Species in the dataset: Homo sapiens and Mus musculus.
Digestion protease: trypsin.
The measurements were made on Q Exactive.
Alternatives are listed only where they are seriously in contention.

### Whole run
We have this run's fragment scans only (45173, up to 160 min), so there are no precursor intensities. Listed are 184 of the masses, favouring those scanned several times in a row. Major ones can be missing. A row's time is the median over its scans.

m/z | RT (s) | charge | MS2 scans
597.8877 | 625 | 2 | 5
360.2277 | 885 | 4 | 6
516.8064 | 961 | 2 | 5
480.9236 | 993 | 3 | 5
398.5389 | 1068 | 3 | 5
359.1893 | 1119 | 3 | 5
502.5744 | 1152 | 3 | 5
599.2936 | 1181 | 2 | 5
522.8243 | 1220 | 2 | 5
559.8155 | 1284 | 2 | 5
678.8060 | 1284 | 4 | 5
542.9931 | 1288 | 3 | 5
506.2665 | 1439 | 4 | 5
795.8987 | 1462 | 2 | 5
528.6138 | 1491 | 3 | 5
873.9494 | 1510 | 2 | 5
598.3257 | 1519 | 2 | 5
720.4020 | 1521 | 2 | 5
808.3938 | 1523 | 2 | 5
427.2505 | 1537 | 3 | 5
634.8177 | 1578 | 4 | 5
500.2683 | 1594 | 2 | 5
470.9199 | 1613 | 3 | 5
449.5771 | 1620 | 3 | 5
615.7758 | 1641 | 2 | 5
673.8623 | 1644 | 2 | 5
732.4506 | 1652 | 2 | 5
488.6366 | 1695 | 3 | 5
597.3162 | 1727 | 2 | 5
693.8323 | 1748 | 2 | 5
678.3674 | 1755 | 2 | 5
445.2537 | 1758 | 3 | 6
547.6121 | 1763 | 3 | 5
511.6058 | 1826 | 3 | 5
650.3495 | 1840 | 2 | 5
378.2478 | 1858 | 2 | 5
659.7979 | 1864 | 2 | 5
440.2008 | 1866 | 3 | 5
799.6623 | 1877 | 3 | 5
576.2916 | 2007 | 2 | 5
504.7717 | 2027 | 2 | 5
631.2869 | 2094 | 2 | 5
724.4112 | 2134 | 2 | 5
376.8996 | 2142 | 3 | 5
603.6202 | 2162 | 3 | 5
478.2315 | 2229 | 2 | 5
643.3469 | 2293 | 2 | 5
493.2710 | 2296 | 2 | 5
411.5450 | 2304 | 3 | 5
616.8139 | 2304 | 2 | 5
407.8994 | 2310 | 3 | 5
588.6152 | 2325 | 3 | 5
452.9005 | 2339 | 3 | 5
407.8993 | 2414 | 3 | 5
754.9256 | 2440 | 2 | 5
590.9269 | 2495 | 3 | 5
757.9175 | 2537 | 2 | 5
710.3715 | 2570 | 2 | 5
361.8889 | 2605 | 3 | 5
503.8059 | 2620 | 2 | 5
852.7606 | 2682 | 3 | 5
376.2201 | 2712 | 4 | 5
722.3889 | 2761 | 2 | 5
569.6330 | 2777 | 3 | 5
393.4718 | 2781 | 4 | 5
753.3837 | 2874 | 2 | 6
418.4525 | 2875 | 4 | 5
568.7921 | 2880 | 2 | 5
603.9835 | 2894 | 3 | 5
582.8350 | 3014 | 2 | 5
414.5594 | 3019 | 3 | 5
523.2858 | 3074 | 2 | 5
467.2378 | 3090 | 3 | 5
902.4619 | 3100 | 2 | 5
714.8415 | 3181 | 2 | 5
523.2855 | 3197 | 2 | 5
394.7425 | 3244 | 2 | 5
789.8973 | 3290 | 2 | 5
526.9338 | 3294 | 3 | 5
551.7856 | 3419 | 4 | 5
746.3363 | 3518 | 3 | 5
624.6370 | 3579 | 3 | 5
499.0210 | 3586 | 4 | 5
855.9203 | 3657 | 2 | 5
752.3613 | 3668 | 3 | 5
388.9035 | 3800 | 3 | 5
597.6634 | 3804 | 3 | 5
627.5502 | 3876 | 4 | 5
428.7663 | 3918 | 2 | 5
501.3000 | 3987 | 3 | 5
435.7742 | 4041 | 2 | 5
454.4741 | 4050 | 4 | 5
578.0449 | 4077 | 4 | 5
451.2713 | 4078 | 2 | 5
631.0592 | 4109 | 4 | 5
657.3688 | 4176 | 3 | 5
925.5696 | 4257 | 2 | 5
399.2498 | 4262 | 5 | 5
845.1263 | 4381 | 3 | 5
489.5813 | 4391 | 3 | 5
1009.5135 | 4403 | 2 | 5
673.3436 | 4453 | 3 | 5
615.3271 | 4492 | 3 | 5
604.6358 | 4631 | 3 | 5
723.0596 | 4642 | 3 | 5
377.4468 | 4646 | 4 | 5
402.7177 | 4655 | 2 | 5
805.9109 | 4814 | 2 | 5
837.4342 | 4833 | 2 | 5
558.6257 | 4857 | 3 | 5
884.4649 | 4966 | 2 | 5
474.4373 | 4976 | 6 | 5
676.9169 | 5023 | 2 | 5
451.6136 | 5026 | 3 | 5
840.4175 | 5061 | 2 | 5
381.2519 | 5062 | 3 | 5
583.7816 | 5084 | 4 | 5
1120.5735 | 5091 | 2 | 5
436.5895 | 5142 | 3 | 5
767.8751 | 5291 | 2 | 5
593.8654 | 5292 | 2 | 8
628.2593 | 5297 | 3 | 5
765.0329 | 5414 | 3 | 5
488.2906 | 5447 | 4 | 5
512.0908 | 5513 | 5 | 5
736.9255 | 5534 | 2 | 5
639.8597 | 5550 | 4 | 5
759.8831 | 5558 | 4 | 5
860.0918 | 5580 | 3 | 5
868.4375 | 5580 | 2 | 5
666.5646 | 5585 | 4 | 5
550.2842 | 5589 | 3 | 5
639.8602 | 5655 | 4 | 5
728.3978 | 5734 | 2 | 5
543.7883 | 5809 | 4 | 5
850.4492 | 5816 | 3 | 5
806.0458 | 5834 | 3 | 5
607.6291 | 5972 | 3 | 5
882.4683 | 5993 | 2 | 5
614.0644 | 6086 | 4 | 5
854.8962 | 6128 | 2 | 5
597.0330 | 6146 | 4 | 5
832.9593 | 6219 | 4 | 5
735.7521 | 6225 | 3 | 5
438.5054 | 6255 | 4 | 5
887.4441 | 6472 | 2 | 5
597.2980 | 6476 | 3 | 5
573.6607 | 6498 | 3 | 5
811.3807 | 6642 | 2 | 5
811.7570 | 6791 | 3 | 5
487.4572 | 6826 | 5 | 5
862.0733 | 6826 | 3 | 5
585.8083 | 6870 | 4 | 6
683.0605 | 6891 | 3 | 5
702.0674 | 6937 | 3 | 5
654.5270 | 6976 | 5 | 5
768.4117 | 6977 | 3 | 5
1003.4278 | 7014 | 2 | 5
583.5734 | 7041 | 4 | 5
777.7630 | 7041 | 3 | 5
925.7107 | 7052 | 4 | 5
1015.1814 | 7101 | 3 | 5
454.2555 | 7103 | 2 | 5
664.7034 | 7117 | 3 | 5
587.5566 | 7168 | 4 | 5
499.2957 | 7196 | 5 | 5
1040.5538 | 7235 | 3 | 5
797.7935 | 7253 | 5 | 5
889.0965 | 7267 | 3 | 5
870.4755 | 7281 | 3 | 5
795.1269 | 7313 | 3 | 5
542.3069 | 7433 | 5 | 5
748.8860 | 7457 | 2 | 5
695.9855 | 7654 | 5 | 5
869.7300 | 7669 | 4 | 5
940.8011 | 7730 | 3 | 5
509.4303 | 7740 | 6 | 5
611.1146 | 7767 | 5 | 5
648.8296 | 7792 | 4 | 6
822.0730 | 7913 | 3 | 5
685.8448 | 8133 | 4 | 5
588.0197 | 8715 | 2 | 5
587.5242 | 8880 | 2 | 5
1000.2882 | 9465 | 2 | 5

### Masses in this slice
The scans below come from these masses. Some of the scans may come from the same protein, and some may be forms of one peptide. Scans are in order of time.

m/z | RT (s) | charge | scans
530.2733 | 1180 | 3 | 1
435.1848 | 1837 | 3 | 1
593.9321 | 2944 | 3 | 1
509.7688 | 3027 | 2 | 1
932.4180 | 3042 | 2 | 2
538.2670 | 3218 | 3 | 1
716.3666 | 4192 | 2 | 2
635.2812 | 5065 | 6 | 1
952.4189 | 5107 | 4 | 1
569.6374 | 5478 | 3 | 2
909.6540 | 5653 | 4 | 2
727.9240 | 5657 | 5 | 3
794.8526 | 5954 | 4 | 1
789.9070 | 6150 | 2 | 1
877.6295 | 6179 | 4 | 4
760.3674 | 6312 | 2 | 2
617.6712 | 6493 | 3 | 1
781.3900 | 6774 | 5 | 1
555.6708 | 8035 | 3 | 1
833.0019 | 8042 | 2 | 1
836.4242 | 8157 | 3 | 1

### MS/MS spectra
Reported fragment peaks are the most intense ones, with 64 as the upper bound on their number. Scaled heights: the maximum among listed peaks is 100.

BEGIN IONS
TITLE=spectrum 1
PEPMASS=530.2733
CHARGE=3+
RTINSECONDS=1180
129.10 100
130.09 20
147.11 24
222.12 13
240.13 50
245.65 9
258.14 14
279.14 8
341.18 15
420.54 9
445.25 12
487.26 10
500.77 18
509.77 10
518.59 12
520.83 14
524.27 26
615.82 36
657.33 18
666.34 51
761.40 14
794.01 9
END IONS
Annotated peaks:
147.11,y1 +K
761.40,y6
445.25,y7(2+) +K
509.77,y8(2+) +E
615.82,y10(2+) +PD
666.34,y11(2+) +T
487.26,y12(3+) +K
258.14,b2 +EK
657.33,b11(2+)
129.10,y1-18
130.09,y1-17
500.77,y8-18(2+)
240.13,b2-18
341.18,b3-18
524.27,parent-18(3+)
Likeliest peptide: EKTPDEKKDEIEK, 99%
Protein: Large ribosomal subunit protein uL1m (MRPL1, Q9BYD6)

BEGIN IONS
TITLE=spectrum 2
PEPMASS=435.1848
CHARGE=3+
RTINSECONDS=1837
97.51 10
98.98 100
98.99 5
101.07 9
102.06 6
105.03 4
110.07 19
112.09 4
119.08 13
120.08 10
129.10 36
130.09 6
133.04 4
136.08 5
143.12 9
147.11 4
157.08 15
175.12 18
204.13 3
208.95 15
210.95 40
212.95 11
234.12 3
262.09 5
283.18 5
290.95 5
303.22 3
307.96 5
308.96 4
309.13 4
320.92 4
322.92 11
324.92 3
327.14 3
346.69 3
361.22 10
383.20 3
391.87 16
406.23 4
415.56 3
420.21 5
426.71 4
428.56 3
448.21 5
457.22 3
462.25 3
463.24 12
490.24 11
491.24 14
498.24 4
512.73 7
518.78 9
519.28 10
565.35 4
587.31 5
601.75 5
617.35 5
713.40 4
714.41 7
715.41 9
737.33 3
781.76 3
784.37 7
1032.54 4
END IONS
Annotated peaks:
175.12,y1 +R
303.22,y2 +K
463.24,y3 +C[+57.0215]
784.37,y6 +SSF
457.22,y7(2+) +E
601.75,y9(2+) +C[+57.0215]E
262.09,b2 +TC[+57.0215]
448.21,y7-18(2+)
512.73,y8-18(2+)
102.06,imm E
112.09,imm R-17
120.08,imm F
133.04,imm C(cam)
Likeliest peptide: TC[+57.0215]EESSFC[+57.0215]KR, 90%
Protein: Neutral alpha-glucosidase AB (GANAB, Q14697)

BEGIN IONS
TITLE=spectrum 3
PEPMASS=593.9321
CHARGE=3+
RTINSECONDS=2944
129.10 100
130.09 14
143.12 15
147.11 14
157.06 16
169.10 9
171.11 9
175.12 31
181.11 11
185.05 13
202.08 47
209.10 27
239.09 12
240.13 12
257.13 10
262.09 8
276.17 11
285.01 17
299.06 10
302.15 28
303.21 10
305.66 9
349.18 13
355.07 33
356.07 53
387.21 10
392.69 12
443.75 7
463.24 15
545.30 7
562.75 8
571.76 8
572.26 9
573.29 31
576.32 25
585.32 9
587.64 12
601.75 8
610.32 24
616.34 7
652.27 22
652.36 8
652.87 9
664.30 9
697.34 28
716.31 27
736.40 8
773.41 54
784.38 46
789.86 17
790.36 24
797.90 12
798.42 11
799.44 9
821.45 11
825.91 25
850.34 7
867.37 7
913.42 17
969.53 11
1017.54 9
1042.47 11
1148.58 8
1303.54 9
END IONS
Compared with scan 2, this peptide measures about 476.24 Da heavier. Shared peaks include scan 2's y1, y2, y3, y6 and y9(2+).
Annotated peaks:
175.12,y1 +R
303.21,y2 +K
463.24,y3 +C[+57.0215]
610.32,y4 +F
305.66,y4(2+)
697.34,y5 +S
349.18,y5(2+)
784.38,y6 +S
392.69,y6(2+)
913.42,y7 +E
1042.47,y8 +E
601.75,y9(2+) +C[+57.0215]
1303.54,y10 +T
652.27,y10(2+)
716.31,y11(2+) +K
789.86,y12(2+) +F
202.08,b2 +SN
867.37,b7
185.05,b2-17
850.34,b7-17
790.36,y12(2+) 13C
Likeliest peptide: SNFKTC[+57.0215]EESSFC[+57.0215]KR, 99%
Protein: Neutral alpha-glucosidase AB (GANAB, Q14697)

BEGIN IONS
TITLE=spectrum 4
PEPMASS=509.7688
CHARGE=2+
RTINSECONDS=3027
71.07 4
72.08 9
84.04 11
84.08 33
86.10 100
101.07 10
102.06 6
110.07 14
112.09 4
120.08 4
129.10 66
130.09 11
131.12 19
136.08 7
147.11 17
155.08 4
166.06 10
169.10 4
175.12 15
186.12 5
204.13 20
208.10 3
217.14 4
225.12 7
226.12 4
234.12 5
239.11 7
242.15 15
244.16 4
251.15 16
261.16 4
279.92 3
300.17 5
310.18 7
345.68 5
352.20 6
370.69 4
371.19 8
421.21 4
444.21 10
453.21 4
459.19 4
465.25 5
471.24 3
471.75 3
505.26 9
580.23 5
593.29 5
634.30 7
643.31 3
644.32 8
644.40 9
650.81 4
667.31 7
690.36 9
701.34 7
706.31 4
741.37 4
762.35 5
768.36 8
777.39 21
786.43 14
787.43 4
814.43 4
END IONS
Annotated peaks:
147.11,y1 +K
261.16,y2 +N
465.25,y4 +GF
690.36,y6 +PQ
345.68,y6(2+)
777.39,y7 +S
242.15,b2 +LQ
129.10,y1-18
130.09,y1-17
225.12,b2-17
84.04,imm Q-17
84.08,imm K-17
86.10,imm L/I
101.07,imm Q
120.08,imm F
Likeliest peptide: LQSPQGFNK, 99%
Protein: Mitochondrial S-adenosylmethionine carrier protein (Slc25a26, Q5U680, Mus musculus)

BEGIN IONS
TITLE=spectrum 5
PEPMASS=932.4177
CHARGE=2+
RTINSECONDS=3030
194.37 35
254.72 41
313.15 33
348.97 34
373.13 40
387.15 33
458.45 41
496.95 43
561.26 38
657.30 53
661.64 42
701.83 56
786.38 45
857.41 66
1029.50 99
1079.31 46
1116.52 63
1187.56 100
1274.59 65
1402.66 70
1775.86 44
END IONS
Annotated peaks:
561.26,b5
786.38,b8 +PGA
857.41,b9 +A
1029.50,b11 +TA
1116.52,b12 +S
1187.56,b13 +A
1274.59,b14 +S
1402.66,b16 +GA
701.83,b16(2+)
373.13,y4-18
657.30,b15-18(2+)
Likeliest peptide: SSERTPGAATASASGAAEDGA, 90%
Protein: Mitochondrial import receptor subunit TOM40 homolog (TOMM40, O96008)

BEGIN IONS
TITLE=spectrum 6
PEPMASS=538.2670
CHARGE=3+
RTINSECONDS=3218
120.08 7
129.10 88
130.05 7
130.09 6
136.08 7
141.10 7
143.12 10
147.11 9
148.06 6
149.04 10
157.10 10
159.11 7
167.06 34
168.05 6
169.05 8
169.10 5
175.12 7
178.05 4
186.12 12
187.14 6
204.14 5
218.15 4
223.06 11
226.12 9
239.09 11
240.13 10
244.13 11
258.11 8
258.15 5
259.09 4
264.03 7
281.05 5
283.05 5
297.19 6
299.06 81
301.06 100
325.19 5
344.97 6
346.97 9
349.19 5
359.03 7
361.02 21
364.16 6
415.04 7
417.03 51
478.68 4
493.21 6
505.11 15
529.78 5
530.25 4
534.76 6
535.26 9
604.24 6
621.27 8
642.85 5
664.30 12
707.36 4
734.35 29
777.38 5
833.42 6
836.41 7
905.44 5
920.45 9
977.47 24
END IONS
Annotated peaks:
148.06,y1 +E
535.26,y4 +KMQ
664.30,y5 +E
777.38,y6 +I
186.12,b2 +GK
349.19,b3 +Y
836.41,b7
130.05,y1-18
258.11,y2-18
259.09,y2-17
169.10,b2-17
136.08,imm Y
Likeliest peptide: GKYKEETIEKMQE, 90%
Protein: Large ribosomal subunit protein uL24 (RPL26, P61254)

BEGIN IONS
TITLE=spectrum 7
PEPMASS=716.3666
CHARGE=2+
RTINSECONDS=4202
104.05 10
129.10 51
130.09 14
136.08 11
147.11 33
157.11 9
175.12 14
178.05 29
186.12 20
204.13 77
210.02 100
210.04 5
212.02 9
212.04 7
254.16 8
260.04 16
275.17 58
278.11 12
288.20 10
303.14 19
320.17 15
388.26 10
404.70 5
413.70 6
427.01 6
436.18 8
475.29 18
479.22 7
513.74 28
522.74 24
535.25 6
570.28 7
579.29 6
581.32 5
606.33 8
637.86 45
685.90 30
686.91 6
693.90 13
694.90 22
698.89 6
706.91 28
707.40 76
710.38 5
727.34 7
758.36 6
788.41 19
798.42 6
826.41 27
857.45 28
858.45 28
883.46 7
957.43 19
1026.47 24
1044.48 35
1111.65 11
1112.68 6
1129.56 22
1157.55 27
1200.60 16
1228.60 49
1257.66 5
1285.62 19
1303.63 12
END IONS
Annotated peaks:
147.11,y1 +K
204.13,y2 +G
275.17,y3 +A
388.26,y4 +L
475.29,y5 +S
606.33,y6 +M
254.16,b2 +RP
727.34,b7
826.41,b8 +V
413.70,b8(2+)
957.43,b9 +M
479.22,b9(2+)
1044.48,b10 +S
522.74,b10(2+)
1157.55,b11 +L
579.29,b11(2+)
1228.60,b12 +A
1285.62,b13 +G
129.10,y1-18
130.09,y1-17
186.12,y2-18
404.70,b8-18(2+)
1026.47,b10-18
513.74,b10-18(2+)
570.28,b11-18(2+)
1129.56,a11
1200.60,a12
104.05,imm M
Likeliest peptide: RPGEEGTVMSLAGK, 99%
Protein: Mitochondrial import receptor subunit TOM40 homolog (TOMM40, O96008)

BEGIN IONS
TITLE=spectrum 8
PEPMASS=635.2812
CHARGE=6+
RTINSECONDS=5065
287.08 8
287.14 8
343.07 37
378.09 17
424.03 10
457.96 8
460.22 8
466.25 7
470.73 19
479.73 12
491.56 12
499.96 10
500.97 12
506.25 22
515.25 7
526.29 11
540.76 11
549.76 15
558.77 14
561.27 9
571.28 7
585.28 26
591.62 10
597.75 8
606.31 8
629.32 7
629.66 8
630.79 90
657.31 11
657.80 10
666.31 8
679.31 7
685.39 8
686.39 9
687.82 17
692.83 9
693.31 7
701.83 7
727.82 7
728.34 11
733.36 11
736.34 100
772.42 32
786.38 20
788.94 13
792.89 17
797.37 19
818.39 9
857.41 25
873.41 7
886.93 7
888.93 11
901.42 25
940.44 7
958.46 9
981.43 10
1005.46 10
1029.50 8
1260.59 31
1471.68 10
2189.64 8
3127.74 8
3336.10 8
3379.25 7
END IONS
Relative to scan 5, the neutral mass is about 1942.82 Da heavier. Shared peaks include scan 5's b5, b8, b9, b11 and b16(2+).
Annotated peaks:
1005.46,y7
1260.59,y10 +PGT
630.79,y10(2+)
687.82,y11(2+) +N
1471.68,y12 +P
736.34,y12(2+)
792.89,y13(2+) +L
901.42,y15(2+) +GC[+57.0215]
981.43,y16(2+) +C[+57.0215]
460.22,b4
561.27,b5 +T
786.38,b8 +PGA
857.41,b9 +A
958.46,b10 +T
479.73,b10(2+)
1029.50,b11 +A
515.25,b11(2+)
558.77,b12(2+) +S
666.31,b15(2+) +ASG
701.83,b16(2+) +A
679.31,y11-17(2+)
727.82,y12-17(2+)
940.44,b10-18
470.73,b10-18(2+)
506.25,b11-18(2+)
549.76,b12-18(2+)
585.28,b13-18(2+)
657.31,b15-18(2+)
657.80,b15-17(2+)
692.83,b16-18(2+)
693.31,b16-17(2+)
728.34,b17-18(2+)
378.09,internal C[+57.0215]GC[+57.0215]
Likeliest peptide: SSERTPGAATASASGAAEDGAC[+57.0215]GC[+57.0215]LPNPGTFEEC[+57.0215]HRK, 90%
Protein: Mitochondrial import receptor subunit TOM40 homolog (TOMM40, O96008)

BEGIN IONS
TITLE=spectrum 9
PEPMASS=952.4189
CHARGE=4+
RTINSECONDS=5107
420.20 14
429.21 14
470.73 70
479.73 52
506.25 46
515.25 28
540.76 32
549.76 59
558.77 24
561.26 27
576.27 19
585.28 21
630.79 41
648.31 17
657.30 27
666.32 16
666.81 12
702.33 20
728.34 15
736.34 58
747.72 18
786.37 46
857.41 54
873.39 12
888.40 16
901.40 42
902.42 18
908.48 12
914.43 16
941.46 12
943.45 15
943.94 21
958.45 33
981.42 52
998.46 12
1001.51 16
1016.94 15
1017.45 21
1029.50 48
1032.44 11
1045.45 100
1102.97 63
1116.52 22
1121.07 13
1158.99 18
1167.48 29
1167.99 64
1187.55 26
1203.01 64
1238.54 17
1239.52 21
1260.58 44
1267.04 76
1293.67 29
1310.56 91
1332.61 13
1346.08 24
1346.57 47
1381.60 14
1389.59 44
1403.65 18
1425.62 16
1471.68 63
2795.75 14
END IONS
The same neutral mass as scan 8, at another charge. The peaks in common include that scan's b12(2+), b15(2+), y10, y10(2+), y12, y12(2+), y15(2+) and y16(2+).
Annotated peaks:
1260.58,y10
630.79,y10(2+)
1471.68,y12 +PN
736.34,y12(2+)
901.40,y15(2+) +GC[+57.0215]L
981.42,y16(2+) +C[+57.0215]
1016.94,y17(2+) +A
1045.45,y18(2+) +G
1102.97,y19(2+) +D
1167.48,y20(2+) +E
1203.01,y21(2+) +A
1238.54,y22(2+) +A
1267.04,y23(2+) +G
1310.56,y24(2+) +S
1346.08,y25(2+) +A
1389.59,y26(2+) +S
561.26,b5
786.37,b8 +PGA
857.41,b9 +A
429.21,b9(2+)
958.45,b10 +T
479.73,b10(2+)
1029.50,b11 +A
515.25,b11(2+)
1116.52,b12 +S
558.77,b12(2+)
1187.55,b13 +A
666.32,b15(2+) +SG
1158.99,y20-17(2+)
420.20,b9-18(2+)
470.73,b10-18(2+)
506.25,b11-18(2+)
549.76,b12-18(2+)
585.28,b13-18(2+)
657.30,b15-18(2+)
728.34,b17-18(2+)
914.43,b21-18(2+)
1001.51,a11
1017.45,y17(2+) 13C
1167.99,y20(2+) 13C
1346.57,y25(2+) 13C
Likeliest peptide: SSERTPGAATASASGAAEDGAC[+57.0215]GC[+57.0215]LPNPGTFEEC[+57.0215]HRK, 99%
Protein: Mitochondrial import receptor subunit TOM40 homolog (TOMM40, O96008)

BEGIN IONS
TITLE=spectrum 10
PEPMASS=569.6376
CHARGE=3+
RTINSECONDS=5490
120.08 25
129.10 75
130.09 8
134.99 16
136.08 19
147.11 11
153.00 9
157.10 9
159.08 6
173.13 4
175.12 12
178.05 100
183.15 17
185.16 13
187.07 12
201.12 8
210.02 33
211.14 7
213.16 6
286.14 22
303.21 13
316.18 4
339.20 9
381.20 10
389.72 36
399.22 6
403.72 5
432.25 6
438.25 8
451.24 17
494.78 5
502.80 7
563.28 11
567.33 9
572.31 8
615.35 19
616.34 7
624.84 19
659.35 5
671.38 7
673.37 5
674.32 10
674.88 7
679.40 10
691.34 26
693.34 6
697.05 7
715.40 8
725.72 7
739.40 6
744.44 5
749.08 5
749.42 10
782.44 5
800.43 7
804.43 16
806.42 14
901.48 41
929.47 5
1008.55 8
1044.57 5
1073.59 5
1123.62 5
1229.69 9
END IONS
Annotated peaks:
147.11,y1 +K
432.25,y4 +EGV
563.28,y5 +M
691.34,y6 +Q
804.43,y7 +I
901.48,y8 +P
451.24,y8(2+)
659.35,b5
806.42,b6 +F
403.72,b6(2+)
129.10,y1-18
130.09,y1-17
674.32,y6-17
572.31,y10-18(2+)
399.22,b3-18
286.14,internal EGV
339.20,internal PIQ
120.08,imm F
Likeliest peptide: KC[+57.0215]KELFPIQMEGVK, 99%
Protein: Mitochondrial import receptor subunit TOM40 homolog (TOMM40, O96008)

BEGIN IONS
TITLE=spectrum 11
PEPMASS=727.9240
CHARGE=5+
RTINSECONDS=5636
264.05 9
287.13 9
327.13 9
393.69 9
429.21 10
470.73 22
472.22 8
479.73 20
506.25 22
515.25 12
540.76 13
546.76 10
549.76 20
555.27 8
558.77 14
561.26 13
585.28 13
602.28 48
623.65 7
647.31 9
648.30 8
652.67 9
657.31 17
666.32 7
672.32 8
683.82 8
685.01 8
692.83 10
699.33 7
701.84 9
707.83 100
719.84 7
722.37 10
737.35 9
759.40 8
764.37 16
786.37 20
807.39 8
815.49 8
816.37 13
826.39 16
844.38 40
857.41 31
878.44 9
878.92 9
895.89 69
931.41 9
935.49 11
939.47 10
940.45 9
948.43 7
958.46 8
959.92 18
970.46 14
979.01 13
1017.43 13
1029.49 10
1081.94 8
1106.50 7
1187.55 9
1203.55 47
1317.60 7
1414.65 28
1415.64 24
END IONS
Compared with scan 8, this peptide measures about 171.06 Da lighter. The peaks in common include that scan's b9, b10, b10(2+), b11, b11(2+), b12(2+), b15(2+) and b16(2+). Shifted by that mass, divided by the ion's charge: scan 8's y11(2+) to 602.28 (y10(2+) here), y16(2+) to 895.89.
Annotated peaks:
672.32,y5
948.43,y7 +FE
1106.50,y9 +GT
1203.55,y10 +P
602.28,y10(2+)
1317.60,y11 +N
1414.65,y12 +P
707.83,y12(2+)
472.22,y12(3+)
764.37,y13(2+) +L
844.38,y15(2+) +GC
895.89,y16(2+) +C
931.41,y17(2+) +A
959.92,y18(2+) +G
1017.43,y19(2+) +D
1081.94,y20(2+) +E
561.26,b5
786.37,b8 +PGA
393.69,b8(2+)
857.41,b9 +A
429.21,b9(2+)
958.46,b10 +T
479.73,b10(2+)
1029.49,b11 +A
515.25,b11(2+)
558.77,b12(2+) +S
1187.55,b13 +A
666.32,b15(2+) +SG
701.84,b16(2+) +A
737.35,b17(2+) +A
940.45,b10-18
470.73,b10-18(2+)
506.25,b11-18(2+)
549.76,b12-18(2+)
585.28,b13-18(2+)
657.31,b15-18(2+)
692.83,b16-18(2+)
264.05,internal CGC
287.13,internal ASGA
Likeliest peptide: SSERTPGAATASASGAAEDGACGCLPNPGTFEECHRK, 99%
Protein: Mitochondrial import receptor subunit TOM40 homolog (TOMM40, O96008)

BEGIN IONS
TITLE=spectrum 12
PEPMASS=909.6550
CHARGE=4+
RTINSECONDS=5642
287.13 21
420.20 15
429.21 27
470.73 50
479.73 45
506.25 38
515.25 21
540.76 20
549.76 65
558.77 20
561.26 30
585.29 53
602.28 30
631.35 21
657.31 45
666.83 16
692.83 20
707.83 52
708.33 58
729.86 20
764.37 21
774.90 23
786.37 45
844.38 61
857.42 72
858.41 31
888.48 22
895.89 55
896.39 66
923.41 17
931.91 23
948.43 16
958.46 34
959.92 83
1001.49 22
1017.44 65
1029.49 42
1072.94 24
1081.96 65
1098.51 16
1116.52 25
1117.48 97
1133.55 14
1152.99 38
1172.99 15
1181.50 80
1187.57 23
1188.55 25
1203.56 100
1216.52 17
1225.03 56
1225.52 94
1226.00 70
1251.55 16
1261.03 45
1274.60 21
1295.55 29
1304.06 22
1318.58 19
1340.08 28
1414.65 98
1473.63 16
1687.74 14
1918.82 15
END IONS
Same neutral mass as scan 11, at another charge and at about the same time. Recurring here: that scan's y12, y12(2+), y13(2+), y15(2+), y16(2+), y18(2+), y19(2+) and y20(2+).
Annotated peaks:
948.43,y7
1203.56,y10 +PGT
602.28,y10(2+)
1414.65,y12 +PN
707.83,y12(2+)
764.37,y13(2+) +L
1687.74,y15 +GC
844.38,y15(2+)
895.89,y16(2+) +C
1918.82,y18 +GA
959.92,y18(2+)
1017.44,y19(2+) +D
1081.96,y20(2+) +E
1117.48,y21(2+) +A
1152.99,y22(2+) +A
1181.50,y23(2+) +G
1225.03,y24(2+) +S
1304.06,y26(2+) +SA
561.26,b5
786.37,b8 +PGA
857.42,b9 +A
429.21,b9(2+)
958.46,b10 +T
479.73,b10(2+)
1029.49,b11 +A
515.25,b11(2+)
1116.52,b12 +S
558.77,b12(2+)
1187.57,b13 +A
1274.60,b14 +S
923.41,b21(2+)
1072.94,y20-18(2+)
1172.99,y23-17(2+)
1216.52,y24-17(2+)
1251.55,y25-18(2+)
1295.55,y26-17(2+)
420.20,b9-18(2+)
470.73,b10-18(2+)
506.25,b11-18(2+)
1098.51,b12-18
549.76,b12-18(2+)
585.29,b13-18(2+)
657.31,b15-18(2+)
692.83,b16-18(2+)
1473.63,b32-18(2+)
287.13,internal ASGA
708.33,y12(2+) 13C
896.39,y16(2+) 13C
Likeliest peptide: SSERTPGAATASASGAAEDGACGCLPNPGTFEECHRK, 99%
Protein: Mitochondrial import receptor subunit TOM40 homolog (TOMM40, O96008)

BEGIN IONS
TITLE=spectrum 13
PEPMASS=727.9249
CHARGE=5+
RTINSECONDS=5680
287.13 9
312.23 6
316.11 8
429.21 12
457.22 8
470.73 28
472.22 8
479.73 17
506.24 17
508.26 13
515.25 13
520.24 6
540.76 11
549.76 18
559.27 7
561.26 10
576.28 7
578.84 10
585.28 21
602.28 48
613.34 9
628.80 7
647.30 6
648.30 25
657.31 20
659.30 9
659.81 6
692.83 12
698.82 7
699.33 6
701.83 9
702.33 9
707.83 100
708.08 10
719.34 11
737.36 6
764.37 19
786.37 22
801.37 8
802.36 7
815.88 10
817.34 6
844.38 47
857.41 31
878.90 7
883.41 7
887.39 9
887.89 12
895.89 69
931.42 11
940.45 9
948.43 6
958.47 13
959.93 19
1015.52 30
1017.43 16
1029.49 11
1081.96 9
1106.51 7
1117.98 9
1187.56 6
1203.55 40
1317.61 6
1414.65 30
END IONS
The same neutral mass as scan 12, at another charge. The peaks in common include that scan's y12, y12(2+), y13(2+), y15(2+), y16(2+), y18(2+), y19(2+) and y20(2+).
Annotated peaks:
801.37,y6
948.43,y7 +F
1106.51,y9 +GT
1203.55,y10 +P
602.28,y10(2+)
1317.61,y11 +N
659.30,y11(2+)
1414.65,y12 +P
707.83,y12(2+)
472.22,y12(3+)
764.37,y13(2+) +L
815.88,y14(2+) +C
844.38,y15(2+) +G
895.89,y16(2+) +C
931.42,y17(2+) +A
959.93,y18(2+) +G
1017.43,y19(2+) +D
1081.96,y20(2+) +E
561.26,b5
786.37,b8 +PGA
857.41,b9 +A
429.21,b9(2+)
958.47,b10 +T
479.73,b10(2+)
1029.49,b11 +A
515.25,b11(2+)
1187.56,b13 +SA
701.83,b16(2+) +SGA
737.36,b17(2+) +A
887.89,b20(2+) +EDG
698.82,y12-18(2+)
887.39,y16-17(2+)
940.45,b10-18
470.73,b10-18(2+)
506.24,b11-18(2+)
549.76,b12-18(2+)
585.28,b13-18(2+)
628.80,b14-18(2+)
657.31,b15-18(2+)
692.83,b16-18(2+)
878.90,b20-18(2+)
287.13,internal ASGA
316.11,internal AED
702.33,b16(2+) 13C
Likeliest peptide: SSERTPGAATASASGAAEDGACGCLPNPGTFEECHRK, 99%
Protein: Mitochondrial import receptor subunit TOM40 homolog (TOMM40, O96008)

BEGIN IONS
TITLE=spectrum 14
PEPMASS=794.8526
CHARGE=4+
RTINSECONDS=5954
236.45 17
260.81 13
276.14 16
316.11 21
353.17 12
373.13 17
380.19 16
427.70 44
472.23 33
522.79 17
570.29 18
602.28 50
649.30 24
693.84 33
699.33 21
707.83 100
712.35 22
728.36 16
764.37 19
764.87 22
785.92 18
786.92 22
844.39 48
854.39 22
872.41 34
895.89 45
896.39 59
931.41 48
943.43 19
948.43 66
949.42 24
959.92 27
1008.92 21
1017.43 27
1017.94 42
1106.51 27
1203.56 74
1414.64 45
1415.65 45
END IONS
Against scan 11, this peptide measures about 459.20 Da lighter. The peaks in common include that scan's y12(2+), y12(3+), y13(2+), y15(2+), y16(2+), y17(2+), y18(2+) and y19(2+). Shifted by that mass: scan 11's b11 to 570.29 (b7 here), b13 to 728.36 (b9 here).
Annotated peaks:
948.43,y7
1106.51,y9 +GT
1203.56,y10 +P
602.28,y10(2+)
1414.64,y12 +PN
707.83,y12(2+)
472.23,y12(3+)
764.37,y13(2+) +L
844.39,y15(2+) +GC
895.89,y16(2+) +C
931.41,y17(2+) +A
959.92,y18(2+) +G
1017.43,y19(2+) +D
570.29,b7
728.36,b9 +SA
872.41,b11 +SG
1008.92,y19-17(2+)
380.19,b5-18
854.39,b11-18
316.11,internal AED
896.39,y16(2+) 13C
1017.94,y19(2+) 13C
1415.65,y12 13C
Likeliest peptide: TPGAATASASGAAEDGACGCLPNPGTFEECHRK, 90%
Protein: Mitochondrial import receptor subunit TOM40 homolog (TOMM40, O96008)

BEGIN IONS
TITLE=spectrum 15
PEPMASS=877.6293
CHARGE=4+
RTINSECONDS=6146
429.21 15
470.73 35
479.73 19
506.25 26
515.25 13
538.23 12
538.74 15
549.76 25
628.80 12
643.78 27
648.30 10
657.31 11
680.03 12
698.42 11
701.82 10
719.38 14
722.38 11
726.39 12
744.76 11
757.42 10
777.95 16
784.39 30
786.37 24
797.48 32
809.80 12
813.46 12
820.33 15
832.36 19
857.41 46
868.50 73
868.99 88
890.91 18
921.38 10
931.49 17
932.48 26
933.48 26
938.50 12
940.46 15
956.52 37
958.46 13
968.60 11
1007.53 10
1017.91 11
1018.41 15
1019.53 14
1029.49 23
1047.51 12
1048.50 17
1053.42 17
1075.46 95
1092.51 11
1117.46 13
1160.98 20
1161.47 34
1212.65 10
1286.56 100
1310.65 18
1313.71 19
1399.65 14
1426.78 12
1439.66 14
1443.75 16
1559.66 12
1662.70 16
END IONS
Against scan 11, this peptide measures about 128.10 Da lighter. Shared peaks include that scan's b8, b9, b9(2+), b10, b10(2+), b11, b11(2+) and b16(2+). Moved by the same mass, divided by the ion's charge: that scan's y7 to 820.33 (y6 here), y10 to 1075.46 (y9 here), y10(2+) to 538.23 (y9(2+) here), y12 to 1286.56 (y11 here), y12(2+) to 643.78 (y11(2+) here).
Annotated peaks:
820.33,y6
921.38,y7 +T
1075.46,y9 +PG
538.23,y9(2+)
1286.56,y11 +PN
643.78,y11(2+)
1399.65,y12 +L
1559.66,y14 +GC
1662.70,y15 +C
1017.91,y19(2+)
1053.42,y20(2+) +A
1117.46,y22(2+) +GA
1160.98,y23(2+) +S
786.37,b8
857.41,b9 +A
429.21,b9(2+)
958.46,b10 +T
479.73,b10(2+)
1029.49,b11 +A
515.25,b11(2+)
701.82,b16(2+)
940.46,b10-18
470.73,b10-18(2+)
506.25,b11-18(2+)
549.76,b12-18(2+)
628.80,b14-18(2+)
657.31,b15-18(2+)
1018.41,y19(2+) 13C
Likeliest peptide: SSERTPGAATASASGAAEDGACGCLPNPGTFEECHR, 90%
Protein: Mitochondrial import receptor subunit TOM40 homolog (TOMM40, O96008)

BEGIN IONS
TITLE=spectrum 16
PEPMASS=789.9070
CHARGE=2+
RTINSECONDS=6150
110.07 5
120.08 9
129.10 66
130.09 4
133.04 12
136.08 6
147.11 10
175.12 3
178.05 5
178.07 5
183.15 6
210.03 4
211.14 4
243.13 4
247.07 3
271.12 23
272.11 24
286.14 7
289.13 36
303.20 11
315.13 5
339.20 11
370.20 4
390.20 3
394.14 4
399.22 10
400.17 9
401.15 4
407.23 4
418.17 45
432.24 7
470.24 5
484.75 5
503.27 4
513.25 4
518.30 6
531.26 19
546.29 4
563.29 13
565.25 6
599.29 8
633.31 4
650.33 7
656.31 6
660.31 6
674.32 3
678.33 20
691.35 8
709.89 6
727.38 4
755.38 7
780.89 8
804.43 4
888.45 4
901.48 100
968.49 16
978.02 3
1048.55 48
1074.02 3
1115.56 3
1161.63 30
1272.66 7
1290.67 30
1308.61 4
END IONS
Relative to scan 10, this peptide measures about 128.09 Da lighter. Shared peaks include scan 10's y1, y4, y5, y6, y7 and y8. Moved by the same mass: that scan's b5 to 531.26 (b4 here), b6 to 678.33 (b5 here).
Annotated peaks:
147.11,y1 +K
303.20,y3 +GV
432.24,y4 +E
563.29,y5 +M
691.35,y6 +Q
804.43,y7 +I
901.48,y8 +P
1048.55,y9 +F
1161.63,y10 +L
1290.67,y11 +E
709.89,y12(2+) +K
289.13,b2 +C[+57.0215]K
418.17,b3 +E
531.26,b4 +L
678.33,b5 +F
129.10,y1-18
130.09,y1-17
674.32,y6-17
1272.66,y11-18
271.12,b2-18
272.11,b2-17
400.17,b3-18
401.15,b3-17
513.25,b4-18
660.31,b5-18
133.04,a1
503.27,a4
650.33,a5
780.89,parent-18(2+)
183.15,internal PI-28
211.14,internal PI
243.13,internal EL
286.14,internal EGV
339.20,internal PIQ
390.20,internal ELF
470.24,internal PIQM
518.30,internal KELF
599.29,internal PIQME
656.31,internal PIQMEG
120.08,imm F
Likeliest peptide: C[+57.0215]KELFPIQMEGVK, 99%
Protein: Mitochondrial import receptor subunit TOM40 homolog (TOMM40, O96008)

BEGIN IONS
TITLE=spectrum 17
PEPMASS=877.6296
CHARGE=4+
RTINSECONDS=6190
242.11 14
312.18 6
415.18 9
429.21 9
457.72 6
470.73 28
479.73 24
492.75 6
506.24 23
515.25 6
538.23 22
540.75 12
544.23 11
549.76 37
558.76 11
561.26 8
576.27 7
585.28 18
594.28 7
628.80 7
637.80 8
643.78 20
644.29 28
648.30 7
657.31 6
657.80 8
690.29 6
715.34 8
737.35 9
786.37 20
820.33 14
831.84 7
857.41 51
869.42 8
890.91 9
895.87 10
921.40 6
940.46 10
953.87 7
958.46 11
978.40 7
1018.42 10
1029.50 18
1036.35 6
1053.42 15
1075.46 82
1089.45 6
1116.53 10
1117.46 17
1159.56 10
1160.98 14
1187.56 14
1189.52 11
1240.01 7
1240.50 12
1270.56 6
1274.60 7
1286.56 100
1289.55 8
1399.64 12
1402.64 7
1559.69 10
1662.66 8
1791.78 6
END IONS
The same precursor as scan 15. The peaks in common include that scan's y9(2+), y11, y11(2+), y12, y14, y20(2+), y22(2+) and y23(2+).
Annotated peaks:
312.18,y2 +HR
415.18,y3 +C
544.23,y4 +E
820.33,y6 +FE
921.40,y7 +T
978.40,y8 +G
1075.46,y9 +P
538.23,y9(2+)
1189.52,y10 +N
1286.56,y11 +P
643.78,y11(2+)
1399.64,y12 +L
1559.69,y14 +GC
1662.66,y15 +C
831.84,y15(2+)
895.87,y17(2+) +GA
1053.42,y20(2+) +AED
1117.46,y22(2+) +GA
1160.98,y23(2+) +S
1240.01,y25(2+) +SA
561.26,b5
715.34,b7 +PG
786.37,b8 +A
857.41,b9 +A
429.21,b9(2+)
958.46,b10 +T
479.73,b10(2+)
1029.50,b11 +A
515.25,b11(2+)
1116.53,b12 +S
558.76,b12(2+)
1187.56,b13 +A
594.28,b13(2+)
1274.60,b14 +S
637.80,b14(2+)
1402.64,b16 +GA
737.35,b17(2+) +A
940.46,b10-18
470.73,b10-18(2+)
506.24,b11-18(2+)
549.76,b12-18(2+)
585.28,b13-18(2+)
628.80,b14-18(2+)
657.31,b15-18(2+)
657.80,b15-17(2+)
644.29,y11(2+) 13C
Likeliest peptide: SSERTPGAATASASGAAEDGACGCLPNPGTFEECHR, 99%
Protein: Mitochondrial import receptor subunit TOM40 homolog (TOMM40, O96008)

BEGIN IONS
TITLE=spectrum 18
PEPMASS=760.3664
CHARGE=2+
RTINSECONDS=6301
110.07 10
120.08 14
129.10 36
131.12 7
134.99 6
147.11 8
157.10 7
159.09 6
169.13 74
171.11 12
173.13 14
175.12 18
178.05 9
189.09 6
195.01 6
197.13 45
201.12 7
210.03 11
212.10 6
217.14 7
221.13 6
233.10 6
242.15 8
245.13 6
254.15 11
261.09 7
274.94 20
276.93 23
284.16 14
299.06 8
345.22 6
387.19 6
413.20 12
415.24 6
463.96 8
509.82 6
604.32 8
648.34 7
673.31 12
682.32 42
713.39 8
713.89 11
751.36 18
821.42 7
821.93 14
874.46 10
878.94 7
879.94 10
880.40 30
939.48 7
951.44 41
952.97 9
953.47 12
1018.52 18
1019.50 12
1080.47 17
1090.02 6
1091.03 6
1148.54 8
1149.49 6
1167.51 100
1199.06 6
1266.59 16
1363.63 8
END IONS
Annotated peaks:
175.12,y1 +R
345.22,y3 +GL
648.34,y6 +TAM
751.36,y7 +C
880.40,y8 +E
951.44,y9 +A
1080.47,y10 +E
1167.51,y11 +S
1266.59,y12 +V
1363.63,y13 +P
682.32,y13(2+)
157.10,b2 +GV
254.15,b3 +P
1149.49,y11-18
673.31,y13-18(2+)
129.10,a2
169.13,internal VP-28
171.11,internal GL
197.13,internal VP
284.16,internal PVS
387.19,internal VSEA
413.20,internal PVSE
Likeliest peptide: GVPVSEAECTAMGLR, 99%
Protein: Mitochondrial amidoxime reducing component 2 (MTARC2, Q969Z3) (or a close relative)

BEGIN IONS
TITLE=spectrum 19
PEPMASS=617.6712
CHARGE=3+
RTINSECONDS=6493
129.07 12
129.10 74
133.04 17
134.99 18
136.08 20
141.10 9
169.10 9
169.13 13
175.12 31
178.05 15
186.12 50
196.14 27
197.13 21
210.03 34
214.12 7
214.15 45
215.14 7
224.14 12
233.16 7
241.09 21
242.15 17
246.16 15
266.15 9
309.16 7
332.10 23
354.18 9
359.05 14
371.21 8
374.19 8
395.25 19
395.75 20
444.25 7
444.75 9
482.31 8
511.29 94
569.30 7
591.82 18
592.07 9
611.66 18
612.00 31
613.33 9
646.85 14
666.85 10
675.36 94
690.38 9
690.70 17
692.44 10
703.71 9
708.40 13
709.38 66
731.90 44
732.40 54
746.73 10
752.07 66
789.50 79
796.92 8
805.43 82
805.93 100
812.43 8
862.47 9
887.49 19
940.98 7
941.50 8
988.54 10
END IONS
Annotated peaks:
175.12,y1 +R
511.29,y7(2+)
646.85,y10(2+) +GVD
675.36,y11(2+) +G
731.90,y12(2+) +L
805.43,y13(2+) +F
242.15,b2 +QI
666.85,y11-17(2+)
796.92,y13-17(2+)
224.14,b2-18
371.21,b3-18
812.43,b8-18
941.50,b9-17
214.15,a2
611.66,parent-18(3+)
612.00,parent-17(3+)
214.12,internal GGV
732.40,y12(2+) 13C
805.93,y13(2+) 13C
Likeliest peptide: QIFLGGVDKRTQFWR, 90%
Protein: ADP/ATP translocase 2 (Slc25a5, P51881, Mus musculus)

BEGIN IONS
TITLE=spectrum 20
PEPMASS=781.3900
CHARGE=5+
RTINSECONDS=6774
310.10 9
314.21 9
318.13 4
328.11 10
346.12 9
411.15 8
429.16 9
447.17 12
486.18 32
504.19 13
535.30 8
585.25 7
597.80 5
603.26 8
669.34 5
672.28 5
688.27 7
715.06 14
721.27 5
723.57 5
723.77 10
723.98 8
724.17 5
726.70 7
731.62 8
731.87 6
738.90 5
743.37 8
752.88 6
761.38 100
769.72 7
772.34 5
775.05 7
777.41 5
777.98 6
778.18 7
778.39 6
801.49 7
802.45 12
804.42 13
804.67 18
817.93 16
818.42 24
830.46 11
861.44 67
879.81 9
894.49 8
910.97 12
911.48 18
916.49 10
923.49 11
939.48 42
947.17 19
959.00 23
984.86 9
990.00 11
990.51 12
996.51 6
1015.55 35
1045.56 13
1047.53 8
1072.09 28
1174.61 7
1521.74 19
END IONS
Annotated peaks: no ion series assigned
Likeliest peptide: unknown

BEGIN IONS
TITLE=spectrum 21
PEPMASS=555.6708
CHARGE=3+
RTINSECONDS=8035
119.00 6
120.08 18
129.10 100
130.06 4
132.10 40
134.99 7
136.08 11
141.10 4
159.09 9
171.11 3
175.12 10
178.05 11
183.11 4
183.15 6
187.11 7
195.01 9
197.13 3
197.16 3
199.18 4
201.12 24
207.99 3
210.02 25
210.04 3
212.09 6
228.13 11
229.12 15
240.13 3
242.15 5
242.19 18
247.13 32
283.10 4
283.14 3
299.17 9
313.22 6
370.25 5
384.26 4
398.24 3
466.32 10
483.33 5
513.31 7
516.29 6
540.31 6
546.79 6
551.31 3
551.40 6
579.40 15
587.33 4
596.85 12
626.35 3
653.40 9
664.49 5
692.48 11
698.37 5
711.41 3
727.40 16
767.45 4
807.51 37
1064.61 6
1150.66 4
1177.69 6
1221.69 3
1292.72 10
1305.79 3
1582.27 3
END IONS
Annotated peaks:
132.10,y1 +L
247.13,y2 +D
242.19,b2 +IK
313.22,b3 +A
384.26,b4 +A
483.33,b5 +V
727.40,b7 +ED
540.31,b10(2+) +PRV
1305.79,b12 +LL
653.40,b12(2+)
767.45,b14(2+) +LD
229.12,y2-18
242.15,internal AAV
370.25,internal KAAV
466.32,internal PRVL
579.40,internal PRVLL
692.48,internal PRVLLL
Likeliest peptide: IKAAVEDPRVLLLDL, 99%
Protein: Dihydrolipoyllysine-residue succinyltransferase component of 2-oxoglutarate dehydrogenase complex, mitochondrial (DLST, P36957)

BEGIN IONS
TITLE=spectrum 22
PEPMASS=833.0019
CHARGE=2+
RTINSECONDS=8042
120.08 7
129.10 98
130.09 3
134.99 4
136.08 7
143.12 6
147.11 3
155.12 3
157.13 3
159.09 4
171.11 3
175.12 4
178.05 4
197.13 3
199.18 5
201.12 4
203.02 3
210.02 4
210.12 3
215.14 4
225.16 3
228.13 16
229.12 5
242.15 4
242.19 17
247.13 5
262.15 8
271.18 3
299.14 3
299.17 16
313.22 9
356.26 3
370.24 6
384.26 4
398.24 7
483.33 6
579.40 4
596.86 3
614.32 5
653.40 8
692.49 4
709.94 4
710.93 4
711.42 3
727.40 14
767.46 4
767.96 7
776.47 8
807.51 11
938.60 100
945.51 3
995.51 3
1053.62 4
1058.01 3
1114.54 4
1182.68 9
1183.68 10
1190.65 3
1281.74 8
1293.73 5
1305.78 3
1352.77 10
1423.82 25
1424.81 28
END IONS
The same neutral mass as scan 21, at another charge and at about the same time. The peaks in common include scan 21's b3, b4, b5, b7, b12, b12(2+), b14(2+) and y2.
Annotated peaks:
247.13,y2 +DL
938.60,y8
1053.62,y9 +D
1182.68,y10 +E
1281.74,y11 +V
1352.77,y12 +A
1423.82,y13 +A
776.47,y14(2+) +K
242.19,b2 +IK
313.22,b3 +A
384.26,b4 +A
483.33,b5 +V
727.40,b7 +ED
596.86,b11(2+)
1305.78,b12 +L
653.40,b12(2+)
709.94,b13(2+) +L
767.46,b14(2+) +D
229.12,y2-18
767.96,y14-17(2+)
225.16,b2-17
356.26,a4
143.12,internal AV-28
171.11,internal AV
242.15,internal AAV
271.18,internal KAA
370.24,internal KAAV
579.40,internal PRVLL
1183.68,y10 13C
1424.81,y13 13C
Likeliest peptide: IKAAVEDPRVLLLDL, 99%
Protein: Dihydrolipoyllysine-residue succinyltransferase component of 2-oxoglutarate dehydrogenase complex, mitochondrial (DLST, P36957)

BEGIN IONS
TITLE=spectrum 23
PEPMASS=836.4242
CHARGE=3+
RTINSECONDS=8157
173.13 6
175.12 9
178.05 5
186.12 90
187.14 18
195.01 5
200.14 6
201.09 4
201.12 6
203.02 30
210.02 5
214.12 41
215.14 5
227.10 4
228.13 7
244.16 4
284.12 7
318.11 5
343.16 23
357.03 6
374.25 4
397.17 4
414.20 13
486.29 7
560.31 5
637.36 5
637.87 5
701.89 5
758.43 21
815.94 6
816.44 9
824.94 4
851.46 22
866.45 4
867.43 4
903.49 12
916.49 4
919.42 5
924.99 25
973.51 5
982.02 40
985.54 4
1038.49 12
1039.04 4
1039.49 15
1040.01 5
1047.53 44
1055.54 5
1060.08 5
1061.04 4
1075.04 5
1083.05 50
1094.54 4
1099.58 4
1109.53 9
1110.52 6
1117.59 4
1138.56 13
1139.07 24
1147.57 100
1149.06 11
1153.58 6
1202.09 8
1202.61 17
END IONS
Annotated peaks:
175.12,y1 +R
374.25,y3 +KA
560.31,y5 +GE
903.49,y8 +TEL
637.36,y11(2+) +RTI
701.89,y12(2+) +E
758.43,y13(2+) +I
815.94,y14(2+) +D
851.46,y15(2+) +A
924.99,y16(2+) +F
982.02,y17(2+) +N
1047.53,y18(2+) +M
1083.05,y19(2+) +A
1147.57,y20(2+) +E
214.12,b2 +NV
343.16,b3 +E
414.20,b4 +A
973.51,y17-17(2+)
1138.56,y20-18(2+)
1139.07,y20-17(2+)
397.17,b4-17
186.12,a2
187.14,internal TI-28
200.14,internal KA
201.09,internal EA
215.14,internal TI
637.87,y11(2+) 13C
816.44,y14(2+) 13C
Likeliest peptide: NVEAMNFADIERTITELGEKAR, 99%
Protein: Dihydrolipoyllysine-residue succinyltransferase component of 2-oxoglutarate dehydrogenase complex, mitochondrial (DLST, P36957)

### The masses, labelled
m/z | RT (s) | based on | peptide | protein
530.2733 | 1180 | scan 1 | EKTPDEKKDEIEK | MRPL1
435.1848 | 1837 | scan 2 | TC[+57.0215]EESSFC[+57.0215]KR | GANAB
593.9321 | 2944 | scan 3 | SNFKTC[+57.0215]EESSFC[+57.0215]KR | GANAB
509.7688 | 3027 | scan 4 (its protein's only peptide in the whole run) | LQSPQGFNK | Slc25a26 (rests on one peptide)
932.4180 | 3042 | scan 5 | SSERTPGAATASASGAAEDGA | TOMM40
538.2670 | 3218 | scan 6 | GKYKEETIEKMQE | RPL26
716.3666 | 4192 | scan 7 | RPGEEGTVMSLAGK | TOMM40
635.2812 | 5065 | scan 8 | SSERTPGAATASASGAAEDGAC[+57.0215]GC[+57.0215]LPNPGTFEEC[+57.0215]HRK | TOMM40
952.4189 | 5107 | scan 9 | SSERTPGAATASASGAAEDGAC[+57.0215]GC[+57.0215]LPNPGTFEEC[+57.0215]HRK | TOMM40
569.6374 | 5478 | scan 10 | KC[+57.0215]KELFPIQMEGVK | TOMM40
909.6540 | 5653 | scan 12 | SSERTPGAATASASGAAEDGACGCLPNPGTFEECHRK | TOMM40
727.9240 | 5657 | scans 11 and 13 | SSERTPGAATASASGAAEDGACGCLPNPGTFEECHRK | TOMM40
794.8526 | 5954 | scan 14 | TPGAATASASGAAEDGACGCLPNPGTFEECHRK | TOMM40
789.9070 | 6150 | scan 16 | C[+57.0215]KELFPIQMEGVK | TOMM40
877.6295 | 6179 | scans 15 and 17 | SSERTPGAATASASGAAEDGACGCLPNPGTFEECHR | TOMM40
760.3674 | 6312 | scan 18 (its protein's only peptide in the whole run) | GVPVSEAECTAMGLR | MTARC2 (or a close relative) (rests on one peptide)
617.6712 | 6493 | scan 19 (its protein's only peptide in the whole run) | QIFLGGVDKRTQFWR | Slc25a5 (rests on one peptide)
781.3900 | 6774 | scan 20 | unknown | -
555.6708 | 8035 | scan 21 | IKAAVEDPRVLLLDL | DLST
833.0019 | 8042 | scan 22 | IKAAVEDPRVLLLDL | DLST
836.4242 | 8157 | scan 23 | NVEAMNFADIERTITELGEKAR | DLST

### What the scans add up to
- Scans 2 and 3: 2 peptides of Neutral alpha-glucosidase AB (GANAB, Q14697). These scans cover residues 36-49 of its 944 residues.
- Scans 5, 7, 8, 9, 10, 11, 12, 13, 14, 15, 16 and 17: 7 peptides of Mitochondrial import receptor subunit TOM40 homolog (TOMM40, O96008). These scans cover residues 53-102 and 240-253 of its 361 residues.
- Scans 21, 22 and 23: 2 peptides of Dihydrolipoyllysine-residue succinyltransferase component of 2-oxoglutarate dehydrogenase complex, mitochondrial (DLST, P36957). These scans cover residues 334-355 and 439-453 of its 453 residues.